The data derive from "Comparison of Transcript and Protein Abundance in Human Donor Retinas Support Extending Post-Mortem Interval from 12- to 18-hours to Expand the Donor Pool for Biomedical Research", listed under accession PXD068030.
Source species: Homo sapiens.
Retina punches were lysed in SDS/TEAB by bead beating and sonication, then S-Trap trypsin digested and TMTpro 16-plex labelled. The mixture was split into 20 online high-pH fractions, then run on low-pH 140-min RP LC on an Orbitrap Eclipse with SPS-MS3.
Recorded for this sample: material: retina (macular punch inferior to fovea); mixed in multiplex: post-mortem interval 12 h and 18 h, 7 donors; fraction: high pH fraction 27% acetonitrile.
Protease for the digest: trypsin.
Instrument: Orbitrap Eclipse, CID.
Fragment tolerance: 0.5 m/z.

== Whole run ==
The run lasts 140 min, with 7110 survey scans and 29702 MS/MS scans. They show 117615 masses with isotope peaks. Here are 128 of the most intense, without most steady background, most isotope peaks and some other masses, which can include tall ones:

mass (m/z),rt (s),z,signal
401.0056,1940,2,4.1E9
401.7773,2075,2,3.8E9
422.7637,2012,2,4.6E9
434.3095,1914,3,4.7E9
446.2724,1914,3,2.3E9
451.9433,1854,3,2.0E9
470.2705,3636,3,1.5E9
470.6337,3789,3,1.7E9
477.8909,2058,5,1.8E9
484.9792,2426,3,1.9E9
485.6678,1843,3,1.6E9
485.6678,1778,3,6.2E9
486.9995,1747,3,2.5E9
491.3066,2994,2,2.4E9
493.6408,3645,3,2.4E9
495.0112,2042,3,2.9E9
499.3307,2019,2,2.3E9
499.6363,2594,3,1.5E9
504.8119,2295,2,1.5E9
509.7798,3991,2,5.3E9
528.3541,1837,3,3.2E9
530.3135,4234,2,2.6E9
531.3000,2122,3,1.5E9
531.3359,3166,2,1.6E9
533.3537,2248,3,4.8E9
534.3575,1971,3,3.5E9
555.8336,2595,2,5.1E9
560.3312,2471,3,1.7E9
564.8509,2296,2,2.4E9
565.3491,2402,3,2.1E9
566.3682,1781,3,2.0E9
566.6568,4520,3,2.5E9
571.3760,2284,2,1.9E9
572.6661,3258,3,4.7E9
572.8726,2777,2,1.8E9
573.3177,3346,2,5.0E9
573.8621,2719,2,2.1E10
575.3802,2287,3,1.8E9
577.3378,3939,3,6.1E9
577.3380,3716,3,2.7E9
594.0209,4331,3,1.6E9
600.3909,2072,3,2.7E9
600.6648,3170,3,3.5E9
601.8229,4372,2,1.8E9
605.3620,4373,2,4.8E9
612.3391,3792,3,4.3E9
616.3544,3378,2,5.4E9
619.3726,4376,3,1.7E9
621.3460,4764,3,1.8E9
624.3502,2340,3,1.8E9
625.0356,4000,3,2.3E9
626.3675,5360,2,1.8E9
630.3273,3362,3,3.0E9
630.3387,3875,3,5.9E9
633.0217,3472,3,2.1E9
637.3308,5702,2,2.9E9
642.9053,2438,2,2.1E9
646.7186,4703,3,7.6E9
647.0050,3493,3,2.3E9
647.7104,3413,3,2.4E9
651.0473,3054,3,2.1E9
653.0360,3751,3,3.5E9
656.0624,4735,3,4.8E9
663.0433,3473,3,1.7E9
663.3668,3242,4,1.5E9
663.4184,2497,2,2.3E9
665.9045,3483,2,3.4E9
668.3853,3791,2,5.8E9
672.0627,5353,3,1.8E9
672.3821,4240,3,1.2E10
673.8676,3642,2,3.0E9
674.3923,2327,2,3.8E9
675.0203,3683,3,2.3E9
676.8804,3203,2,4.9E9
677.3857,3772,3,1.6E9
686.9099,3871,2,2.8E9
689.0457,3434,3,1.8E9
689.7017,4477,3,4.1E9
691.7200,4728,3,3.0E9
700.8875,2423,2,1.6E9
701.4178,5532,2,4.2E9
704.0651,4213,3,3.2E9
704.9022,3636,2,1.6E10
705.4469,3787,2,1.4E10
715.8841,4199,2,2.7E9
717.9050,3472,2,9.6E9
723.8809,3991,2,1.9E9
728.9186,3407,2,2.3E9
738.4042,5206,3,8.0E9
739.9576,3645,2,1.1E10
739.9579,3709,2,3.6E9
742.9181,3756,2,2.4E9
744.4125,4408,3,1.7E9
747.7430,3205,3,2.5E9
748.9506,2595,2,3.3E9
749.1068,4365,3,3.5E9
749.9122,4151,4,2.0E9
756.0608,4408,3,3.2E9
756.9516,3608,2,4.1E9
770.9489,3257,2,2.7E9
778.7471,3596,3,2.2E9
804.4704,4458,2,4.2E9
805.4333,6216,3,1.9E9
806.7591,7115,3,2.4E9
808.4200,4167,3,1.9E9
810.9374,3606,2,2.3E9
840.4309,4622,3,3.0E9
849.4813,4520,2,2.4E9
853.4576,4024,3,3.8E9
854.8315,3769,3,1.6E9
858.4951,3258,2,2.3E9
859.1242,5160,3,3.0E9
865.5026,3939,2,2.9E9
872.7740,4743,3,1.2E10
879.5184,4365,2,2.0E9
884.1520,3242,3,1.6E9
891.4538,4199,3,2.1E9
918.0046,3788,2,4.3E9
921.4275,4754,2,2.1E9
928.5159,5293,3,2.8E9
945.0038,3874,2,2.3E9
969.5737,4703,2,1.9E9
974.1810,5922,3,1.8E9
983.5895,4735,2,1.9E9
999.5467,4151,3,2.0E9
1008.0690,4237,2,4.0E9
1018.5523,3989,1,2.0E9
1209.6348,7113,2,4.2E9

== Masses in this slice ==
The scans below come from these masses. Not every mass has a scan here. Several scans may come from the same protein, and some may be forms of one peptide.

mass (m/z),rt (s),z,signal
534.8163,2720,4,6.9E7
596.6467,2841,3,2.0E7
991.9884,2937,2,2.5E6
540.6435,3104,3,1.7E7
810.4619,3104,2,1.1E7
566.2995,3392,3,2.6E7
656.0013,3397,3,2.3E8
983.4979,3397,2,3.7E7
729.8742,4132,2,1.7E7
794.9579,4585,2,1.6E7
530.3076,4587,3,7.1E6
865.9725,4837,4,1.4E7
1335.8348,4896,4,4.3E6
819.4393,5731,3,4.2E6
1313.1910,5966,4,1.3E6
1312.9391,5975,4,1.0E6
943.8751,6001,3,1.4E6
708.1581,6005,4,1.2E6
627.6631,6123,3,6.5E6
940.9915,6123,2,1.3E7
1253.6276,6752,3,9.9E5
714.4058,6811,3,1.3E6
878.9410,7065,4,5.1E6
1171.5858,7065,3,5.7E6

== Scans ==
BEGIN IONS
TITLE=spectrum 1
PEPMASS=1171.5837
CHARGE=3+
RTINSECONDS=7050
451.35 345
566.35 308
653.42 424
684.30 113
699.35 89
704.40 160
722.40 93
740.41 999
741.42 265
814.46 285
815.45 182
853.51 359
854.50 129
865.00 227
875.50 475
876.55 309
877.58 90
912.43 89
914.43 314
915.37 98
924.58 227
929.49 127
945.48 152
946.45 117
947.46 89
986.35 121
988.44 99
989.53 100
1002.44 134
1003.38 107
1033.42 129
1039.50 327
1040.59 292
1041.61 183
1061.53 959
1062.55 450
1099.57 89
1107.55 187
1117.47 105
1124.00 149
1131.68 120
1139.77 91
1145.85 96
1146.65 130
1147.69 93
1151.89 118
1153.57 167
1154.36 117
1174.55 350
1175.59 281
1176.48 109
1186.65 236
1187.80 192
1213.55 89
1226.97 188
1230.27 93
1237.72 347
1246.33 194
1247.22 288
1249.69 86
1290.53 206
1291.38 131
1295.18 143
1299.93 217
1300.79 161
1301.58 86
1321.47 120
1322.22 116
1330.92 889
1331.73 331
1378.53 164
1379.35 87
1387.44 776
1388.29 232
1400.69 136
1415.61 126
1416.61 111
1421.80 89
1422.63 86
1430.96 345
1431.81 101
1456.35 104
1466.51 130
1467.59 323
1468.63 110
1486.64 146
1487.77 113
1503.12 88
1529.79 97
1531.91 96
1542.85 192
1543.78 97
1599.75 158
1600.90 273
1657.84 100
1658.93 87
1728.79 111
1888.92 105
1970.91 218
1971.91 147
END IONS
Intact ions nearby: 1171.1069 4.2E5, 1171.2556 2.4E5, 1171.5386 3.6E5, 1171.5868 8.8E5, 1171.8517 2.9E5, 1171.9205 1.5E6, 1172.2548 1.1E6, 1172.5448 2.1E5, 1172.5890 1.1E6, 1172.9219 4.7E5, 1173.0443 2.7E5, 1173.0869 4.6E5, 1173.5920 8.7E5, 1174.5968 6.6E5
Fragment ions: 451.35 -> y1+; 566.35 -> y2+; 653.42 -> y3+; 740.41 -> y4+; 853.51 -> y5+; 924.58 -> y6+; 1039.50 -> y7+; 1186.65 -> y8+; 1542.85 -> y11+; 1226.97 -> y19++; 699.35 -> b3+; 914.43 -> b5+; 1061.53 -> b6+; 1174.55 -> b7+; 1400.69 -> b9+; 1529.79 -> b10+; 1657.84 -> b11+; 1728.79 -> b12+; 865.00 -> b12++; 929.49 -> b13++; 1970.91 -> b14+; 1107.55 -> b16++; 1237.72 -> b18++; 1295.18 -> b19++; 1330.92 -> b20++; 1387.44 -> b21++; 1430.96 -> b22++; 1531.91 -> b24++; 722.40 -> y4-H2O+; 1421.80 -> b22-H2O++; 1146.65 -> a7+; 741.42 -> y4+ iso1; 854.50 -> y5+ iso1; 915.37 -> b5+ iso1; 1062.55 -> b6+ iso1; 1175.59 -> b7+ iso1; 1187.80 -> y8+ iso1; 1543.78 -> y11+ iso1; 1658.93 -> b11+ iso1; 1971.91 -> b14+ iso1
ID: [TMTpro]-SFC[Carbamidomethyl]SQFLPEEQAEIDQLFDALSSDK[TMTpro]
Reliability: 0.99
Source protein: MTOR-associated protein MEAK7 (MEAK7, Q6P9B6)

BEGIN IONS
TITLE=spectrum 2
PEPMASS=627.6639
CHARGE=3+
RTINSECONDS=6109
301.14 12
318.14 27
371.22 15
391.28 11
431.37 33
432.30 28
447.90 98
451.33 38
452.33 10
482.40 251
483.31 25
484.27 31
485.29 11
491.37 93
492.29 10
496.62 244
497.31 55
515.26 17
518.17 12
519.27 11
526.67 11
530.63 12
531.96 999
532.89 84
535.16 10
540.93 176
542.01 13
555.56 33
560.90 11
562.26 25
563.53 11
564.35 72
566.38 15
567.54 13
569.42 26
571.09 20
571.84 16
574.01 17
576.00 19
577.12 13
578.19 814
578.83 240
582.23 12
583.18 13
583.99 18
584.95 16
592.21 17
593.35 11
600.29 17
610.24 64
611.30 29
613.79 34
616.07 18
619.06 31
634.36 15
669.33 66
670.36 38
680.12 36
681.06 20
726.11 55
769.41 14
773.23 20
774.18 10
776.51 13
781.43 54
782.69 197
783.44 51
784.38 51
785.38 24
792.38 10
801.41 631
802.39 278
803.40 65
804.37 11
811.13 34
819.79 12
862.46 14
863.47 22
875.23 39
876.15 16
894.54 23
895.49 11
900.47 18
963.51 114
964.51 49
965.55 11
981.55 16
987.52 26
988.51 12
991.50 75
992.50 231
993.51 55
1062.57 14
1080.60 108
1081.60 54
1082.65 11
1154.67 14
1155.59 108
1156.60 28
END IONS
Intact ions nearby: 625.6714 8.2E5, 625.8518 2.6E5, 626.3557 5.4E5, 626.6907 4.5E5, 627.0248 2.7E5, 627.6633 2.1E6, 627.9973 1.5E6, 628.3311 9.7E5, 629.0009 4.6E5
Fragment ions: 318.14 -> y3+; 431.37 -> y4+; 801.41 -> y7+; 987.52 -> y9+; 781.43 -> b4+; 894.54 -> b5+; 447.90 -> b5++; 491.37 -> b6++; 1080.60 -> b7+; 540.93 -> b7++; 669.33 -> b9++; 726.11 -> b10++; 782.69 -> b11++; 811.13 -> b12++; 875.23 -> b13++; 963.51 -> b6-H2O+; 531.96 -> b7-H2O++; 802.39 -> y7+ iso1; 895.49 -> b5+ iso1; 964.51 -> b6-H2O+ iso1; 988.51 -> y9+ iso1; 1081.60 -> b7+ iso1
ID: [TMTpro]-DDVFLSVPC[Carbamidomethyl]ILGQN
Reliability: 0.90
Source protein: L-lactate dehydrogenase A chain (LDHA, P00338)

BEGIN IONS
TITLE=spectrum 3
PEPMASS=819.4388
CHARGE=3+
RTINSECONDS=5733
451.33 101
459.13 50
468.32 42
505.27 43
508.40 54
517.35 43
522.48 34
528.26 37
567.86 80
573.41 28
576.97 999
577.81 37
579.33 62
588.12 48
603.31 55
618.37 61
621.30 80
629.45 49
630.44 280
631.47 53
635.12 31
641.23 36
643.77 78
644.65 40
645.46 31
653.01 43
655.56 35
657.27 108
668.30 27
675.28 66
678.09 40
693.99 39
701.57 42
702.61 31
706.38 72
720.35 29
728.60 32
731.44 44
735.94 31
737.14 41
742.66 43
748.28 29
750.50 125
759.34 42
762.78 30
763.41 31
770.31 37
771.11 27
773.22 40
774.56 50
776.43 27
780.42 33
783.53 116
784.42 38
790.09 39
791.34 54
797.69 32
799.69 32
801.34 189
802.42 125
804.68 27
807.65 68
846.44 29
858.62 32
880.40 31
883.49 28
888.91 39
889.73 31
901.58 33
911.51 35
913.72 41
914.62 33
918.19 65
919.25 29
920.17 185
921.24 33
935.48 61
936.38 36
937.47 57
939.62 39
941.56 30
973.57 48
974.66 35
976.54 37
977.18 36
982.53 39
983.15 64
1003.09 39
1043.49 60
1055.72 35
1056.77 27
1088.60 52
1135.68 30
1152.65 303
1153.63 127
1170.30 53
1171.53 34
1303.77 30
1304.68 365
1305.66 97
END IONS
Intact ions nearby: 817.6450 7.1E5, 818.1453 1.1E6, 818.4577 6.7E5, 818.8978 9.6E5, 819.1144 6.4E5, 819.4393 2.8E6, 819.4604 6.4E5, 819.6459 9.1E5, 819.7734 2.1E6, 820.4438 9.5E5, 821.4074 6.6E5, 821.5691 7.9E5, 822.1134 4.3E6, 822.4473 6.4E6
Fragment ions: 505.27 -> y4+; 618.37 -> y5+; 731.44 -> y6+; 1055.72 -> y9+; 1152.65 -> y10+; 576.97 -> y10++; 517.35 -> b2+; 630.44 -> b3+; 858.62 -> b5+; 973.57 -> b6+; 1088.60 -> b7+; 1304.68 -> b9+; 920.17 -> b14++; 567.86 -> y10-H2O++; 631.47 -> b3+ iso1; 974.66 -> b6+ iso1; 1056.77 -> y9+ iso1; 1153.63 -> y10+ iso1; 1305.66 -> b9+ iso1
ID: [TMTpro]-LVLPMDDSEPPLNLLDNTR
Reliability: 0.99
Source protein: Sodium/hydrogen exchanger 6 (SLC9A6, Q92581)

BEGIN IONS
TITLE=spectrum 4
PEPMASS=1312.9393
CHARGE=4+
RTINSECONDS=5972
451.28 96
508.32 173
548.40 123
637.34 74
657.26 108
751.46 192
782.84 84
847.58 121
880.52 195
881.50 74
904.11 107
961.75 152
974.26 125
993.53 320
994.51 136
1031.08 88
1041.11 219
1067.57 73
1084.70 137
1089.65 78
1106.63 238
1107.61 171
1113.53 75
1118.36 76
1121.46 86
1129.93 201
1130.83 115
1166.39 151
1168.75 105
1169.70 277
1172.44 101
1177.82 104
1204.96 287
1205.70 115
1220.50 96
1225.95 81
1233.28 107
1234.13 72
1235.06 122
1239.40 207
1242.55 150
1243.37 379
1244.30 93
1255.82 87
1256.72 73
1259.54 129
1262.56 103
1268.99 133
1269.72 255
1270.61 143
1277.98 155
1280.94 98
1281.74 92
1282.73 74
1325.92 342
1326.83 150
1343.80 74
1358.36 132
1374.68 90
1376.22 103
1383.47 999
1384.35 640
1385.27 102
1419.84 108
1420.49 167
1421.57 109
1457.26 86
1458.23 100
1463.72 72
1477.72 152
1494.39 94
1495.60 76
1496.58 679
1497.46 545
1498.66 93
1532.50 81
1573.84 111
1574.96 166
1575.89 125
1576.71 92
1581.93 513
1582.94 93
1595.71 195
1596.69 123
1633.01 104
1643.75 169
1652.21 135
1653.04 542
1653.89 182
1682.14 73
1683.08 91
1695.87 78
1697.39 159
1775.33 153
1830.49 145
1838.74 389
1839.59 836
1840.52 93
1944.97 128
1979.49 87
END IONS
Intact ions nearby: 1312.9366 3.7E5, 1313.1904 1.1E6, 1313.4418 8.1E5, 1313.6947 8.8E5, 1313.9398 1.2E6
Fragment ions: 451.28 -> y1+; 508.32 -> y2+; 637.34 -> y3+; 751.46 -> y4+; 880.52 -> y5+; 993.53 -> y6+; 1106.63 -> y7+; 1205.70 -> y8+; 1573.84 -> y12+; 1242.55 -> y20++; 1457.26 -> y24++; 782.84 -> b8++; 904.11 -> b10++; 1325.92 -> b19++; 1383.47 -> b20++; 1496.58 -> b22++; 1652.21 -> b25++; 1838.74 -> b28++; 1979.49 -> b31++; 1089.65 -> y7-NH3+; 847.58 -> b2-H2O+ or b9++; 881.50 -> y5+ iso1; 994.51 -> y6+ iso1; 1107.61 -> y7+ iso1
ID: [TMTpro]-K[TMTpro]QNEQEQAELDGTSGLAELDPEPTNPFQPIASVIIENEGK[TMTpro]
Reliability: 0.99
Source protein: ADP-ribosylation factor-like protein 13B (ARL13B, Q3SXY8)

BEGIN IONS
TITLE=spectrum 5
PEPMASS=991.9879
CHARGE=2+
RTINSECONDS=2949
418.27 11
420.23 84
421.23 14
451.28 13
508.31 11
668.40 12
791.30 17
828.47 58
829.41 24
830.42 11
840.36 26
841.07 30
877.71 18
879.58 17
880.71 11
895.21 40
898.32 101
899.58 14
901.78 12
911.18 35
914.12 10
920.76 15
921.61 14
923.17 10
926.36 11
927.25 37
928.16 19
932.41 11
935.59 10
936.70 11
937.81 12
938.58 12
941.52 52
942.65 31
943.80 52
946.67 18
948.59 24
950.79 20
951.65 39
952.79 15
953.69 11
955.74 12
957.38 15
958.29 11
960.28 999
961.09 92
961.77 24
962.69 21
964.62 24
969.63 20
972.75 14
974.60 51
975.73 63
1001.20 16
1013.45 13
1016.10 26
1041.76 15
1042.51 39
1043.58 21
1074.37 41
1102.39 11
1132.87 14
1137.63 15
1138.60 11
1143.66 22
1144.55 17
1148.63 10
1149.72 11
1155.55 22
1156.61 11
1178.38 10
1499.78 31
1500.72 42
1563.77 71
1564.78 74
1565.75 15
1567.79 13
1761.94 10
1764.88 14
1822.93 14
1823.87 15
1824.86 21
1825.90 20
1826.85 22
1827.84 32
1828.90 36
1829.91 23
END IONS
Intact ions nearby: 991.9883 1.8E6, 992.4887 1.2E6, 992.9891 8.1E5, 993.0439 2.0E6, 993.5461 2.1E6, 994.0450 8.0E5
Fragment ions: 828.47 -> y4+; 1143.66 -> y7+; 1563.77 -> y10+; 420.23 -> b1+; 840.36 -> b4+; 1155.55 -> b7+; 421.23 -> b1+ iso1; 829.41 -> y4+ iso1; 1144.55 -> y7+ iso1; 1156.61 -> b7+ iso1; 1564.78 -> y10+ iso1
ID: [TMTpro]-N[Deamidated]C[Carbamidomethyl]M[Oxidation]LTTIC[Carbamidomethyl]C[Carbamidomethyl]GK[TMTpro]
Reliability: 0.90
Source protein: Rhodopsin (RHO, P08100)

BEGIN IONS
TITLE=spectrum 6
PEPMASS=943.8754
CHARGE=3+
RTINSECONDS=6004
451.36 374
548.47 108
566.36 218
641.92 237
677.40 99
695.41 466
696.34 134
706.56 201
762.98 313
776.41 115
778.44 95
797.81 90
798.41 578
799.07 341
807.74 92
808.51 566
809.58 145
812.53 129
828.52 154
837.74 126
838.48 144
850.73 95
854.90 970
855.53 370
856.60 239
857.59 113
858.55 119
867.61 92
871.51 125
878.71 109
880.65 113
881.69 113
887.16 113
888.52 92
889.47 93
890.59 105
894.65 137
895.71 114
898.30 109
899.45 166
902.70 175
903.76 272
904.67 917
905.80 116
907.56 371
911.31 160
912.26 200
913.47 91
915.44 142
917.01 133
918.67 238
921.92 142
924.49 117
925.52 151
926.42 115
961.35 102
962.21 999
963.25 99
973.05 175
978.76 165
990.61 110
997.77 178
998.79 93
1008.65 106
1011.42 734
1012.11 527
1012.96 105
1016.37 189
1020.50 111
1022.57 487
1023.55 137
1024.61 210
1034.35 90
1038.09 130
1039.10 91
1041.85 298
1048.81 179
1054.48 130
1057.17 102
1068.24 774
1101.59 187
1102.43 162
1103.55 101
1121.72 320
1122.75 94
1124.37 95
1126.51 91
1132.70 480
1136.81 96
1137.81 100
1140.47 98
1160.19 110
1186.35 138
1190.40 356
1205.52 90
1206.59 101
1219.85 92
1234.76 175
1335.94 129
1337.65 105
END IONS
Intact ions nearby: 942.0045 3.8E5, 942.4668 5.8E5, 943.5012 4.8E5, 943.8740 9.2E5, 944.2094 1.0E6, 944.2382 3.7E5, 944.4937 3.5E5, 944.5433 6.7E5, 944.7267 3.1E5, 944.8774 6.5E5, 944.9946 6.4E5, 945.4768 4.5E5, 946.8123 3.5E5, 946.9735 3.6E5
Fragment ions: 451.36 -> y1+; 566.36 -> y2+; 695.41 -> y3+; 808.51 -> y4+; 907.56 -> y5+; 1022.57 -> y6+; 1121.72 -> y7+; 1234.76 -> y8+; 867.61 -> y13++; 641.92 -> b6++; 706.56 -> b7++; 762.98 -> b8++; 798.41 -> b9++; 854.90 -> b10++; 904.67 -> b11++; 962.21 -> b12++; 1011.42 -> b13++; 1068.24 -> b14++; 1132.70 -> b15++; 1190.40 -> b16++; 677.40 -> y3-H2O+; 696.34 -> y3+ iso1; 809.58 -> y4+ iso1; 1023.55 -> y6+ iso1; 1122.75 -> y7+ iso1
ID: [TMTpro]-MK[TMTpro]DLADELALVDVIEDK[TMTpro]
Reliability: 0.99
Source protein: L-lactate dehydrogenase A chain (LDHA, P00338)

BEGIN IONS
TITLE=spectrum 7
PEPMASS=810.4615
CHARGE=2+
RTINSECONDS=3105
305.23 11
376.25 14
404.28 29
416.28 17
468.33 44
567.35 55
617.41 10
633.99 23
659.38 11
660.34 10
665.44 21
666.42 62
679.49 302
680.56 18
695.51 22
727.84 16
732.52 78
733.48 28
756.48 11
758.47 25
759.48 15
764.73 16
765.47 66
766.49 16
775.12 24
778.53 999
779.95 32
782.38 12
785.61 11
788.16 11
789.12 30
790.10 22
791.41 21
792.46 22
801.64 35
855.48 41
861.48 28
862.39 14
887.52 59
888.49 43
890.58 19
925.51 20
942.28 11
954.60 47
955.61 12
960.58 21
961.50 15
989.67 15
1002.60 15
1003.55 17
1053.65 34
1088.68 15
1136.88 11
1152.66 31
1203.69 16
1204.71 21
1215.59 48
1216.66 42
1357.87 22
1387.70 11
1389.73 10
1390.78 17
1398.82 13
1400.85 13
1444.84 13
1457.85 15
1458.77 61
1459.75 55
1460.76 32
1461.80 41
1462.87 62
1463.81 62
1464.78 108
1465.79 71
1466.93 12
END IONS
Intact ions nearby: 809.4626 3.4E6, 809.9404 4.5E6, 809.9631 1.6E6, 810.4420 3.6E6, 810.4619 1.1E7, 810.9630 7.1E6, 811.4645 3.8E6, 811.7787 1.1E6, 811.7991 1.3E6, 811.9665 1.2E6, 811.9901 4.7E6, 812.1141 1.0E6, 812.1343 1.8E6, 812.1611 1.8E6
Fragment ions: 695.51 -> y3+; 855.48 -> y4+; 954.60 -> y5+; 1053.65 -> y6+; 1152.66 -> y7+; 468.33 -> b1+; 567.35 -> b2+; 666.42 -> b3+; 765.47 -> b4+; 925.51 -> b5+; 1357.87 -> b6+; 679.49 -> b6++; 801.64 -> p-H2O++; 766.49 -> b4+ iso1; 955.61 -> y5+ iso1
ID: [TMTpro]-YVVVC[Carbamidomethyl]K[TMTpro]PM[Oxidation]
Reliability: 0.95
Source protein: Rhodopsin (RHO, P08100)

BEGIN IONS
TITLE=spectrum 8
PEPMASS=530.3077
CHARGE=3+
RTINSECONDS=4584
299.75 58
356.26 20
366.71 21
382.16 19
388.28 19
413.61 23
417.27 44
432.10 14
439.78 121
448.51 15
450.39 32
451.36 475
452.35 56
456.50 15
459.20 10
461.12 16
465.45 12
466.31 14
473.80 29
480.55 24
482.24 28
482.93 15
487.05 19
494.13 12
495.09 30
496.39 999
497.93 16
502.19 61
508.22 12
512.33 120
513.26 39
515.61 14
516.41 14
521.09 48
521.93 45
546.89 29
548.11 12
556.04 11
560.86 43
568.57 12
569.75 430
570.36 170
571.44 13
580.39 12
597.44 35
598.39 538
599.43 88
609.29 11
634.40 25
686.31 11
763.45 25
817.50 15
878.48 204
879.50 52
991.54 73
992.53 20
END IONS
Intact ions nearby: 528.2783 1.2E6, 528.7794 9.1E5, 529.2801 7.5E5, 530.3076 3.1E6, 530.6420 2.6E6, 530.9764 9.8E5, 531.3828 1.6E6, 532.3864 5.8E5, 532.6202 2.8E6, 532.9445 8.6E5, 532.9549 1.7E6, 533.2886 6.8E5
Fragment ions: 451.36 -> y1+; 598.39 -> y2+; 299.75 -> y2++; 356.26 -> y3++; 634.40 -> b3+; 763.45 -> b4+; 878.48 -> b5+; 439.78 -> b5++; 991.54 -> b6+; 496.39 -> b6++; 569.75 -> b7++; 560.86 -> b7-H2O++; 452.35 -> y1+ iso1; 599.43 -> y2+ iso1; 879.50 -> b5+ iso1; 992.53 -> b6+ iso1
ID: [TMTpro]-TDIEDLFK[TMTpro]
Reliability: 0.99
Source protein: 1-phosphatidylinositol 4,5-bisphosphate phosphodiesterase beta-4 (PLCB4, Q15147)

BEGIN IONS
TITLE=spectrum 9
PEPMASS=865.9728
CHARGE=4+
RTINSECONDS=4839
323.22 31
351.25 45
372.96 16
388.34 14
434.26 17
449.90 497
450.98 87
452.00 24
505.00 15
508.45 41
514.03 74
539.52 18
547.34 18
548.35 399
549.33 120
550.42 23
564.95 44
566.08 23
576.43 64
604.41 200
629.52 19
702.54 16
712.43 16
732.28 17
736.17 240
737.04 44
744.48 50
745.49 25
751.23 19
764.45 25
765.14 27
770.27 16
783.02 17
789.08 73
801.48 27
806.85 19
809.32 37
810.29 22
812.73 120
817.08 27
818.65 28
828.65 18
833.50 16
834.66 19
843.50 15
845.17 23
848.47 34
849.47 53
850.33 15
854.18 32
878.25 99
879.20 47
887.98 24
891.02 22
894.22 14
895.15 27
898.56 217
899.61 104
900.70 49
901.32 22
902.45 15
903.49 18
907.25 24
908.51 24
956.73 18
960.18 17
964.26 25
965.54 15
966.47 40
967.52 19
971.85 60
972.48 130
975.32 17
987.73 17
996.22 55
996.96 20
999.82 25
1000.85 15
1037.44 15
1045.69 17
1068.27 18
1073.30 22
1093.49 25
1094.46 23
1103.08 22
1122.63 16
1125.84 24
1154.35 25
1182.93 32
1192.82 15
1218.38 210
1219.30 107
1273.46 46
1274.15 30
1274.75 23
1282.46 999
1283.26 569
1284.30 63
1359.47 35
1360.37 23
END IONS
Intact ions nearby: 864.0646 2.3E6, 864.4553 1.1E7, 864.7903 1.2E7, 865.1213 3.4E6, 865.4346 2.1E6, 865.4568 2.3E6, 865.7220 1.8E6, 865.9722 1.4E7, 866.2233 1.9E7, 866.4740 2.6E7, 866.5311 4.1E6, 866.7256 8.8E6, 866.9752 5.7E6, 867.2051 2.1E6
Fragment ions: 548.35 -> y2+; 744.48 -> y4+; 801.48 -> y5+; 898.56 -> y6+; 449.90 -> y6++; 996.22 -> y17++; 736.17 -> b11++; 878.25 -> b14++; 1218.38 -> b21++; 1282.46 -> b22++; 549.33 -> y2+ iso1; 745.49 -> y4+ iso1; 899.61 -> y6+ iso1
ID: [TMTpro]-QVAVAELLENVGQVNEHDGGAQPGPVPK[TMTpro]
Reliability: 0.99
Source protein: Wolframin (WFS1, O76024)

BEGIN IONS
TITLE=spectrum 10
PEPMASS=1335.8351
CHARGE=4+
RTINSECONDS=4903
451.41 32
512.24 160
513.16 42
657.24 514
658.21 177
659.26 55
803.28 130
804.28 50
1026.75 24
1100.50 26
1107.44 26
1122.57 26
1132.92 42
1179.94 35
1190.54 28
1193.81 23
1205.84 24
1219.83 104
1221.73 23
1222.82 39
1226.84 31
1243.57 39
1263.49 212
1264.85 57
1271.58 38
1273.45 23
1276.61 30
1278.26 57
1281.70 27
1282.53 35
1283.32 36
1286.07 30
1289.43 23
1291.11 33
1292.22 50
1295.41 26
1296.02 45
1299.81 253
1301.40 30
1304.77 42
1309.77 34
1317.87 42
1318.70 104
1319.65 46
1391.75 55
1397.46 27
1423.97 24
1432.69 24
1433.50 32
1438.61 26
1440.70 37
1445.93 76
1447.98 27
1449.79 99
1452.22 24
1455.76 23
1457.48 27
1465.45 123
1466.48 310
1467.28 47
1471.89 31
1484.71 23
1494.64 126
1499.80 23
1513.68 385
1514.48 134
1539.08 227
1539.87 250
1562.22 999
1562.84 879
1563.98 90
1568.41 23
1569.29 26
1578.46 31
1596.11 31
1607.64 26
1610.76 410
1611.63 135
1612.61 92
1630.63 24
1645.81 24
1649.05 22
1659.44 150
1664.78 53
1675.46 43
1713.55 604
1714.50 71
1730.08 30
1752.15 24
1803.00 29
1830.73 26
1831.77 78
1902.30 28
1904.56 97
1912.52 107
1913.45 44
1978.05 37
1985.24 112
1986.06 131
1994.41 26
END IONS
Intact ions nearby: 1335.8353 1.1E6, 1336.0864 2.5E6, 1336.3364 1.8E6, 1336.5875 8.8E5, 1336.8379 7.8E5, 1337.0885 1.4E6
Fragment ions: none made
ID: unidentified

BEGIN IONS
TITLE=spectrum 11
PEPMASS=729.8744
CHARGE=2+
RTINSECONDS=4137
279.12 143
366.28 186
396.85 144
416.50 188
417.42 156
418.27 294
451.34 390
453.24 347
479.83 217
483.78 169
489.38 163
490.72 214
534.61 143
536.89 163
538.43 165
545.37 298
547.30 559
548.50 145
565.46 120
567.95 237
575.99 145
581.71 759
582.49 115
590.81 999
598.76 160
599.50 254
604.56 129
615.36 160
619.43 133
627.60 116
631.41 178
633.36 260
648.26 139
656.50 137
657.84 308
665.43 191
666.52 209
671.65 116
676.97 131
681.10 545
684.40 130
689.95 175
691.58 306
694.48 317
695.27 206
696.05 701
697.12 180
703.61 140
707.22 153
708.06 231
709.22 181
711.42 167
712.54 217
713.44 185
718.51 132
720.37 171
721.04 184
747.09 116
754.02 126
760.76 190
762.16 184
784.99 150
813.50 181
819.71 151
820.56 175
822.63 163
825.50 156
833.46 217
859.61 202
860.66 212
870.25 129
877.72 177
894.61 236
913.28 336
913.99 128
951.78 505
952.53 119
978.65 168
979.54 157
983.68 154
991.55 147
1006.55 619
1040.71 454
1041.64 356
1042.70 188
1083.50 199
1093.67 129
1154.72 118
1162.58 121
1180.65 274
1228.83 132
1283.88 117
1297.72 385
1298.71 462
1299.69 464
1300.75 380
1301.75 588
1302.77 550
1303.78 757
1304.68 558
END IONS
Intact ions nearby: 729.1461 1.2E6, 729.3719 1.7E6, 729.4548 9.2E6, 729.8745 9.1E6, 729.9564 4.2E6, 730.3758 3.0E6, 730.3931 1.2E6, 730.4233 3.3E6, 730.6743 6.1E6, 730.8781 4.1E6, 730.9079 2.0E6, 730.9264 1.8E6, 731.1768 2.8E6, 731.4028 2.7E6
Fragment ions: 453.24 -> y3+; 1083.50 -> y8+; 489.38 -> b2+; 1006.55 -> b6+; 721.04 -> p-H2O++
ID: [TMTpro]-ALLC[Carbamidomethyl]EDMFR
Reliability: 0.90
Source protein: Fatty-acid amide hydrolase 1 (FAAH, O00519)

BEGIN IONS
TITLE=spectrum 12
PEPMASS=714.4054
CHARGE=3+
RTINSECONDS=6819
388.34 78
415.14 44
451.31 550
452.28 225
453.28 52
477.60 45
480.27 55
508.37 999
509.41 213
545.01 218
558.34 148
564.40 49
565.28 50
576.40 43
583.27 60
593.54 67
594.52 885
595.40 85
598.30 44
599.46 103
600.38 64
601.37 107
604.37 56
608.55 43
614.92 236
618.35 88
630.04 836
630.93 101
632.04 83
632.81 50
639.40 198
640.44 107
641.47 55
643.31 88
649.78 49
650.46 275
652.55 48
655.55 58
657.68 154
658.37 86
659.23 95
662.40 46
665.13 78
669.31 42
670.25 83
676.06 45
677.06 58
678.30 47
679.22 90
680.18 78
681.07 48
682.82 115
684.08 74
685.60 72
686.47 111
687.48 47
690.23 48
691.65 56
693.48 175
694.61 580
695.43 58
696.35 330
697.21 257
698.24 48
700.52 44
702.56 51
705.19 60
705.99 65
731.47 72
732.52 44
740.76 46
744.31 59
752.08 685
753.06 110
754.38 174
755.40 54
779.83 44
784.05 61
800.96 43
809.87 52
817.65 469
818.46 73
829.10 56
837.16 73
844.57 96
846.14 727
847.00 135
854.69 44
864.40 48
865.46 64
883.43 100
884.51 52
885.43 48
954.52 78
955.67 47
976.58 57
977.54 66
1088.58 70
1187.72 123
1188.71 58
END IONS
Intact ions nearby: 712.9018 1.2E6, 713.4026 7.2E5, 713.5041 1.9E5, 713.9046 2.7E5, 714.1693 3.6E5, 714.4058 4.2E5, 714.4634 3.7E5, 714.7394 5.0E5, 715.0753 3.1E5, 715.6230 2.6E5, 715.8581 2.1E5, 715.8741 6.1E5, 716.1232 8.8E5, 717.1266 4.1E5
Fragment ions: 451.31 -> y1+; 508.37 -> y2+; 639.40 -> y3+; 754.38 -> y4+; 883.43 -> y5+; 954.52 -> y6+; 705.99 -> y10++; 618.35 -> b3+; 731.47 -> b4+; 844.57 -> b5+; 1088.58 -> b7+; 545.01 -> b7++; 1187.72 -> b8+; 594.52 -> b8++; 630.04 -> b9++; 694.61 -> b10++; 752.08 -> b11++; 817.65 -> b12++; 846.14 -> b13++; 865.46 -> y5-H2O+; 452.28 -> y1+ iso1; 509.41 -> y2+ iso1; 640.44 -> y3+ iso1; 732.52 -> b4+ iso1; 755.40 -> y4+ iso1; 884.51 -> y5+ iso1; 955.67 -> y6+ iso1; 1188.71 -> b8+ iso1
ID: [TMTpro]-ITVLLDEVAEDMGK[TMTpro]
Reliability: 0.99
Source protein: Mucosa-associated lymphoid tissue lymphoma translocation protein 1 (MALT1, Q9UDY8)

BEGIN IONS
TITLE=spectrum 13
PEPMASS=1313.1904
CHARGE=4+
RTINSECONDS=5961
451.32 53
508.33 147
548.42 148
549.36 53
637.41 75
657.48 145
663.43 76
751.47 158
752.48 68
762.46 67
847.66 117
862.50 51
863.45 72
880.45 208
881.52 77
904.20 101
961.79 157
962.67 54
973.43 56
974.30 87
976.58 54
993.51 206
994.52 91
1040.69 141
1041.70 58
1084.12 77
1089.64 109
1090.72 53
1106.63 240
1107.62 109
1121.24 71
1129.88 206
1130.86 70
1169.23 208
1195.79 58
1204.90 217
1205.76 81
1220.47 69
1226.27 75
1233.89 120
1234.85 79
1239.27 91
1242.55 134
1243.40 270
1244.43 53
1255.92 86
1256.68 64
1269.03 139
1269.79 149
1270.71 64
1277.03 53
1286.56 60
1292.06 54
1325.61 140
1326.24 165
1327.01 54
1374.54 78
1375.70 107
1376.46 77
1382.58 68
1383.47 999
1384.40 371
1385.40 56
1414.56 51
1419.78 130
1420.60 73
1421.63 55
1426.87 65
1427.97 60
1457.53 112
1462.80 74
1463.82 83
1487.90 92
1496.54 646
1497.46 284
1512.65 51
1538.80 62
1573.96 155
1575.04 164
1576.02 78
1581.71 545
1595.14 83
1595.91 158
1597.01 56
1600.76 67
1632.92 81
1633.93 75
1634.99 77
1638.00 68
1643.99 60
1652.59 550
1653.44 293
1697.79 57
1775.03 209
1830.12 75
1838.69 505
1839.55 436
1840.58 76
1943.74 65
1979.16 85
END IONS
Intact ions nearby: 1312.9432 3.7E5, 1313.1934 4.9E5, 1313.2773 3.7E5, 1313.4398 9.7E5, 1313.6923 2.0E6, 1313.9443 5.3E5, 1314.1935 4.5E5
Fragment ions: 451.32 -> y1+; 508.33 -> y2+; 637.41 -> y3+; 751.47 -> y4+; 880.45 -> y5+; 993.51 -> y6+; 1106.63 -> y7+; 1573.96 -> y12+; 1129.88 -> y18++; 1242.55 -> y20++; 847.66 -> b9++; 904.20 -> b10++; 961.79 -> b11++; 1040.69 -> b13++; 1084.12 -> b14++; 1169.23 -> b16++; 1204.90 -> b17++; 1269.03 -> b18++; 1325.61 -> b19++; 1383.47 -> b20++; 1496.54 -> b22++; 1595.14 -> b24++; 1652.59 -> b25++; 1838.69 -> b28++; 862.50 -> y5-H2O+; 863.45 -> y5-NH3+; 976.58 -> y6-NH3+; 1089.64 -> y7-NH3+; 1233.89 -> y20-H2O++; 1979.16 -> b31++ or b12+; 752.48 -> y4+ iso1; 881.52 -> y5+ iso1; 994.52 -> y6+ iso1; 1107.62 -> y7+ iso1; 1575.04 -> y12+ iso1
ID: [TMTpro]-K[TMTpro]QNEQEQAELDGTSGLAELDPEPTNPFQPIASVIIENEGK[TMTpro] selected as M+1
Reliability: 0.95
Source protein: ADP-ribosylation factor-like protein 13B (ARL13B, Q3SXY8)

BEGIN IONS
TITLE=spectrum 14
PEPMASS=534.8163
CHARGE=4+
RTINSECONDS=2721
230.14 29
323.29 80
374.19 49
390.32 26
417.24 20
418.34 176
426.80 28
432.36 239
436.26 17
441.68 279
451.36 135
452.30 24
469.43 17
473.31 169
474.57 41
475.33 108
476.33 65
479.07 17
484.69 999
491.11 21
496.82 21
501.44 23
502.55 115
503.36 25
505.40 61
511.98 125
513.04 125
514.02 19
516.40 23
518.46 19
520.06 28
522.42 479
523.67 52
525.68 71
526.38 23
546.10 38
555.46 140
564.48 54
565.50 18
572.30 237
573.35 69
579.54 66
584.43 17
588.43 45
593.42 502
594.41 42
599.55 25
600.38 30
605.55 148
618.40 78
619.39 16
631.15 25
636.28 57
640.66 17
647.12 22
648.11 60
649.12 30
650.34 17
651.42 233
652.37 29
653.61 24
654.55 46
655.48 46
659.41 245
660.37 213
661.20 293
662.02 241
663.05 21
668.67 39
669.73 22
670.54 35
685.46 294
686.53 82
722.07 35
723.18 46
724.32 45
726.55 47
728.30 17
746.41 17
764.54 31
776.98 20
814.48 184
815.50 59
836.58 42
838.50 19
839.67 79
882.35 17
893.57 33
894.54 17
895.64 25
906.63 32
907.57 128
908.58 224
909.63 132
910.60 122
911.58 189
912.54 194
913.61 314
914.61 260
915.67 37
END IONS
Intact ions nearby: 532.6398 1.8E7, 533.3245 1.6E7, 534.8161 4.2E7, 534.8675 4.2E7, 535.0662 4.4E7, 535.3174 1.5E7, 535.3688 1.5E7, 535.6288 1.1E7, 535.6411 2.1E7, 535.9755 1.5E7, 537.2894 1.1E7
Fragment ions: none made
ID: no reliable match

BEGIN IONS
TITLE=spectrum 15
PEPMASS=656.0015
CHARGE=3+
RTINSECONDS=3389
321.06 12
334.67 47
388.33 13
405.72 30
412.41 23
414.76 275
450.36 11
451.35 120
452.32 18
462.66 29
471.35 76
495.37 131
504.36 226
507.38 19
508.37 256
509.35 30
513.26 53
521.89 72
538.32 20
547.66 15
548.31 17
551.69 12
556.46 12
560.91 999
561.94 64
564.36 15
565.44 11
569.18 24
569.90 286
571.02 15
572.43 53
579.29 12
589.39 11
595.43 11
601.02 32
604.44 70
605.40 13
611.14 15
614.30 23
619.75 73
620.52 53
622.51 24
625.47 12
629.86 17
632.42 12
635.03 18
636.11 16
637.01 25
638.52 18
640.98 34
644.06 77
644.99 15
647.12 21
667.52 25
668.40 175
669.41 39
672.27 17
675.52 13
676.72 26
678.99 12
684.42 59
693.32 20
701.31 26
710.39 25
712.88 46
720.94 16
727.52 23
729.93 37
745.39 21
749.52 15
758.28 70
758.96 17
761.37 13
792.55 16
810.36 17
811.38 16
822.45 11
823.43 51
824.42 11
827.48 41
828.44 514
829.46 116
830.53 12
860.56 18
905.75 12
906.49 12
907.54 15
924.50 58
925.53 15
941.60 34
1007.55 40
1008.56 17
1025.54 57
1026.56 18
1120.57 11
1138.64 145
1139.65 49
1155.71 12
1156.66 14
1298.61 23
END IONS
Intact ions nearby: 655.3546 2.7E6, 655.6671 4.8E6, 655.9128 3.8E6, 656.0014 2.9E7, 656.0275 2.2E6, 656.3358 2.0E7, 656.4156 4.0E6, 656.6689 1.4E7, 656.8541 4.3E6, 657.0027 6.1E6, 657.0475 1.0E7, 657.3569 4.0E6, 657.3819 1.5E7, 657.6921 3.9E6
Relative to scan 5, this peptide measures about 16.98 Da lighter. The peaks in common include scan 5's y4+. Shifted by that mass: scan 5's b4+ to 823.43, b7+ to 1138.64.
Fragment ions: 451.35 -> y1+; 508.37 -> y2+; 668.40 -> y3+; 828.44 -> y4+; 414.76 -> y4++; 941.60 -> y5+; 471.35 -> y5++; 521.89 -> y6++; 572.43 -> y7++; 710.39 -> b3+; 823.43 -> b4+; 924.50 -> b5+; 1025.54 -> b6+; 1138.64 -> b7+; 569.90 -> b7++; 1298.61 -> b8+; 729.93 -> b9++; 1007.55 -> b6-H2O+; 504.36 -> b6-H2O++; 560.91 -> b7-H2O++; 452.32 -> y1+ iso1; 509.35 -> y2+ iso1; 669.41 -> y3+ iso1; 824.42 -> b4+ iso1; 829.46 -> y4+ iso1; 925.53 -> b5+ iso1; 1008.56 -> b6-H2O+ iso1; 1026.56 -> b6+ iso1; 1139.65 -> b7+ iso1
ID: [TMTpro]-NC[Carbamidomethyl]MLTTIC[Carbamidomethyl]C[Carbamidomethyl]GK[TMTpro]
Reliability: 0.99
Source protein: Rhodopsin (RHO, P08100)

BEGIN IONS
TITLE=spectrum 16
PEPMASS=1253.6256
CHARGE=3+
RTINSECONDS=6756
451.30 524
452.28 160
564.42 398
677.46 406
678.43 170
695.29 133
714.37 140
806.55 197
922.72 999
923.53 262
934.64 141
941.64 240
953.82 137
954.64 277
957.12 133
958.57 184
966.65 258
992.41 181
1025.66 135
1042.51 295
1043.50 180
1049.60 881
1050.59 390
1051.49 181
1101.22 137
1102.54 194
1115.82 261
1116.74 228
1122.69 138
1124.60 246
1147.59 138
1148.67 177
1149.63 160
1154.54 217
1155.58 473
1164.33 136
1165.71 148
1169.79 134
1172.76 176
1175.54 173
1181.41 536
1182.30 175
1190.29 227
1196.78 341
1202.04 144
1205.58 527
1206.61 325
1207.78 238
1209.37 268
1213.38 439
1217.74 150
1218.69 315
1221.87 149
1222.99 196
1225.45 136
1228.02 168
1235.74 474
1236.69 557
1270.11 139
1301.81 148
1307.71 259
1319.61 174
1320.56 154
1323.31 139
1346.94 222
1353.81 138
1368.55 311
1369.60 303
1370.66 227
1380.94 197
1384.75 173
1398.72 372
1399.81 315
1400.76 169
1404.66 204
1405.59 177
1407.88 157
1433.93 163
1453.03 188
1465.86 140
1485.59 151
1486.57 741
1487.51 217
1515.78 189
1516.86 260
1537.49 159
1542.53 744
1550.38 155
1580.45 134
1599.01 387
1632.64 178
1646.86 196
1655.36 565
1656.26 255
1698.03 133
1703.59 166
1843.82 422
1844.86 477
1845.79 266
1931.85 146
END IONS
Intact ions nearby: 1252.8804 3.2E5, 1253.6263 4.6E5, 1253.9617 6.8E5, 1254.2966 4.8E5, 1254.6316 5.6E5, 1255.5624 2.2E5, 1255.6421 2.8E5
Fragment ions: 451.30 -> y1+; 564.42 -> y2+; 677.46 -> y3+; 806.55 -> y4+; 934.64 -> y5+; 1049.60 -> y6+; 1148.67 -> y7+; 1235.74 -> y8+; 1398.72 -> y9+; 958.57 -> y14++; 1122.69 -> y17++; 714.37 -> b3+; 1042.51 -> b6+; 1205.58 -> b7+; 1368.55 -> b8+; 1515.78 -> b9+; 1843.82 -> b12+; 1124.60 -> b16++; 1181.41 -> b17++; 1218.69 -> y8-NH3+; 957.12 -> b13-H2O++; 452.28 -> y1+ iso1; 678.43 -> y3+ iso1; 1043.50 -> b6+ iso1; 1050.59 -> y6+ iso1; 1149.63 -> y7+ iso1; 1206.61 -> b7+ iso1; 1369.60 -> b8+ iso1; 1399.81 -> y9+ iso1; 1844.86 -> b12+ iso1
ID: [TMTpro]-YMN[Deamidated]NITYYFDNVSSTELYSVDQELLK[TMTpro]
Reliability: 0.75
Lower-ranked matches: [TMTpro]-YMNN[Deamidated]ITYYFDNVSSTELYSVDQELLK[TMTpro] (confidence 0.20)
Source protein: La-related protein 1 (LARP1, Q6PKG0)

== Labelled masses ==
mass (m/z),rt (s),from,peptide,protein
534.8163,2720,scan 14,unknown,-
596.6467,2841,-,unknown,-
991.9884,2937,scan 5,[TMTpro]-N[Deamidated]C[Carbamidomethyl]M[Oxidation]LTTIC[Carbamidomethyl]C[Carbamidomethyl]GK[TMTpro],RHO
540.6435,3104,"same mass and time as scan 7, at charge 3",[TMTpro]-YVVVC[Carbamidomethyl]K[TMTpro]PM[Oxidation],RHO
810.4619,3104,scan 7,[TMTpro]-YVVVC[Carbamidomethyl]K[TMTpro]PM[Oxidation],RHO
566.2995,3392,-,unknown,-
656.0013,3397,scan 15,[TMTpro]-NC[Carbamidomethyl]MLTTIC[Carbamidomethyl]C[Carbamidomethyl]GK[TMTpro],RHO
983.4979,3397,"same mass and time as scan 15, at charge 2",[TMTpro]-NC[Carbamidomethyl]MLTTIC[Carbamidomethyl]C[Carbamidomethyl]GK[TMTpro],RHO
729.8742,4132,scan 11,[TMTpro]-ALLC[Carbamidomethyl]EDMFR,FAAH
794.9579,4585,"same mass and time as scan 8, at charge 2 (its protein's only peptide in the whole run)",[TMTpro]-TDIEDLFK[TMTpro],PLCB4 (rests on one peptide)
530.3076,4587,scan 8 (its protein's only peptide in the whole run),[TMTpro]-TDIEDLFK[TMTpro],PLCB4 (rests on one peptide)
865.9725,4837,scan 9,[TMTpro]-QVAVAELLENVGQVNEHDGGAQPGPVPK[TMTpro],WFS1
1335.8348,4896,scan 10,unknown,-
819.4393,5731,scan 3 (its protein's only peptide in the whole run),[TMTpro]-LVLPMDDSEPPLNLLDNTR,SLC9A6 (rests on one peptide)
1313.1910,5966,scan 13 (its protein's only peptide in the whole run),[TMTpro]-K[TMTpro]QNEQEQAELDGTSGLAELDPEPTNPFQPIASVIIENEGK[TMTpro] selected as M+1,ARL13B (rests on one peptide)
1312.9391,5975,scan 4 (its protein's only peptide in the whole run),[TMTpro]-K[TMTpro]QNEQEQAELDGTSGLAELDPEPTNPFQPIASVIIENEGK[TMTpro],ARL13B (rests on one peptide)
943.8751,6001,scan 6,[TMTpro]-MK[TMTpro]DLADELALVDVIEDK[TMTpro],LDHA
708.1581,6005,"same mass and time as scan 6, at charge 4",[TMTpro]-MK[TMTpro]DLADELALVDVIEDK[TMTpro],LDHA
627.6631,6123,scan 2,[TMTpro]-DDVFLSVPC[Carbamidomethyl]ILGQN,LDHA
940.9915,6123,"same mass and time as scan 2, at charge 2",[TMTpro]-DDVFLSVPC[Carbamidomethyl]ILGQN,LDHA
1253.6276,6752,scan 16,[TMTpro]-YMN[Deamidated]NITYYFDNVSSTELYSVDQELLK[TMTpro] (site uncertain),LARP1
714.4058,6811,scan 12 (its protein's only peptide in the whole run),[TMTpro]-ITVLLDEVAEDMGK[TMTpro],MALT1 (rests on one peptide)
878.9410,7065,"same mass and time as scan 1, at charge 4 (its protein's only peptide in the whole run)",[TMTpro]-SFC[Carbamidomethyl]SQFLPEEQAEIDQLFDALSSDK[TMTpro],MEAK7 (rests on one peptide)
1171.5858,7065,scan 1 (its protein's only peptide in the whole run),[TMTpro]-SFC[Carbamidomethyl]SQFLPEEQAEIDQLFDALSSDK[TMTpro],MEAK7 (rests on one peptide)

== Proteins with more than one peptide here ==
- Scans 2 and 6: 2 peptides of L-lactate dehydrogenase A chain (LDHA, P00338). These scans cover residues 41-57 and 285-298 of its 332 residues.
- Scans 5, 7 and 15: 2 peptides of Rhodopsin (RHO, P08100). These scans cover residues 136-143 and 315-325 of its 348 residues.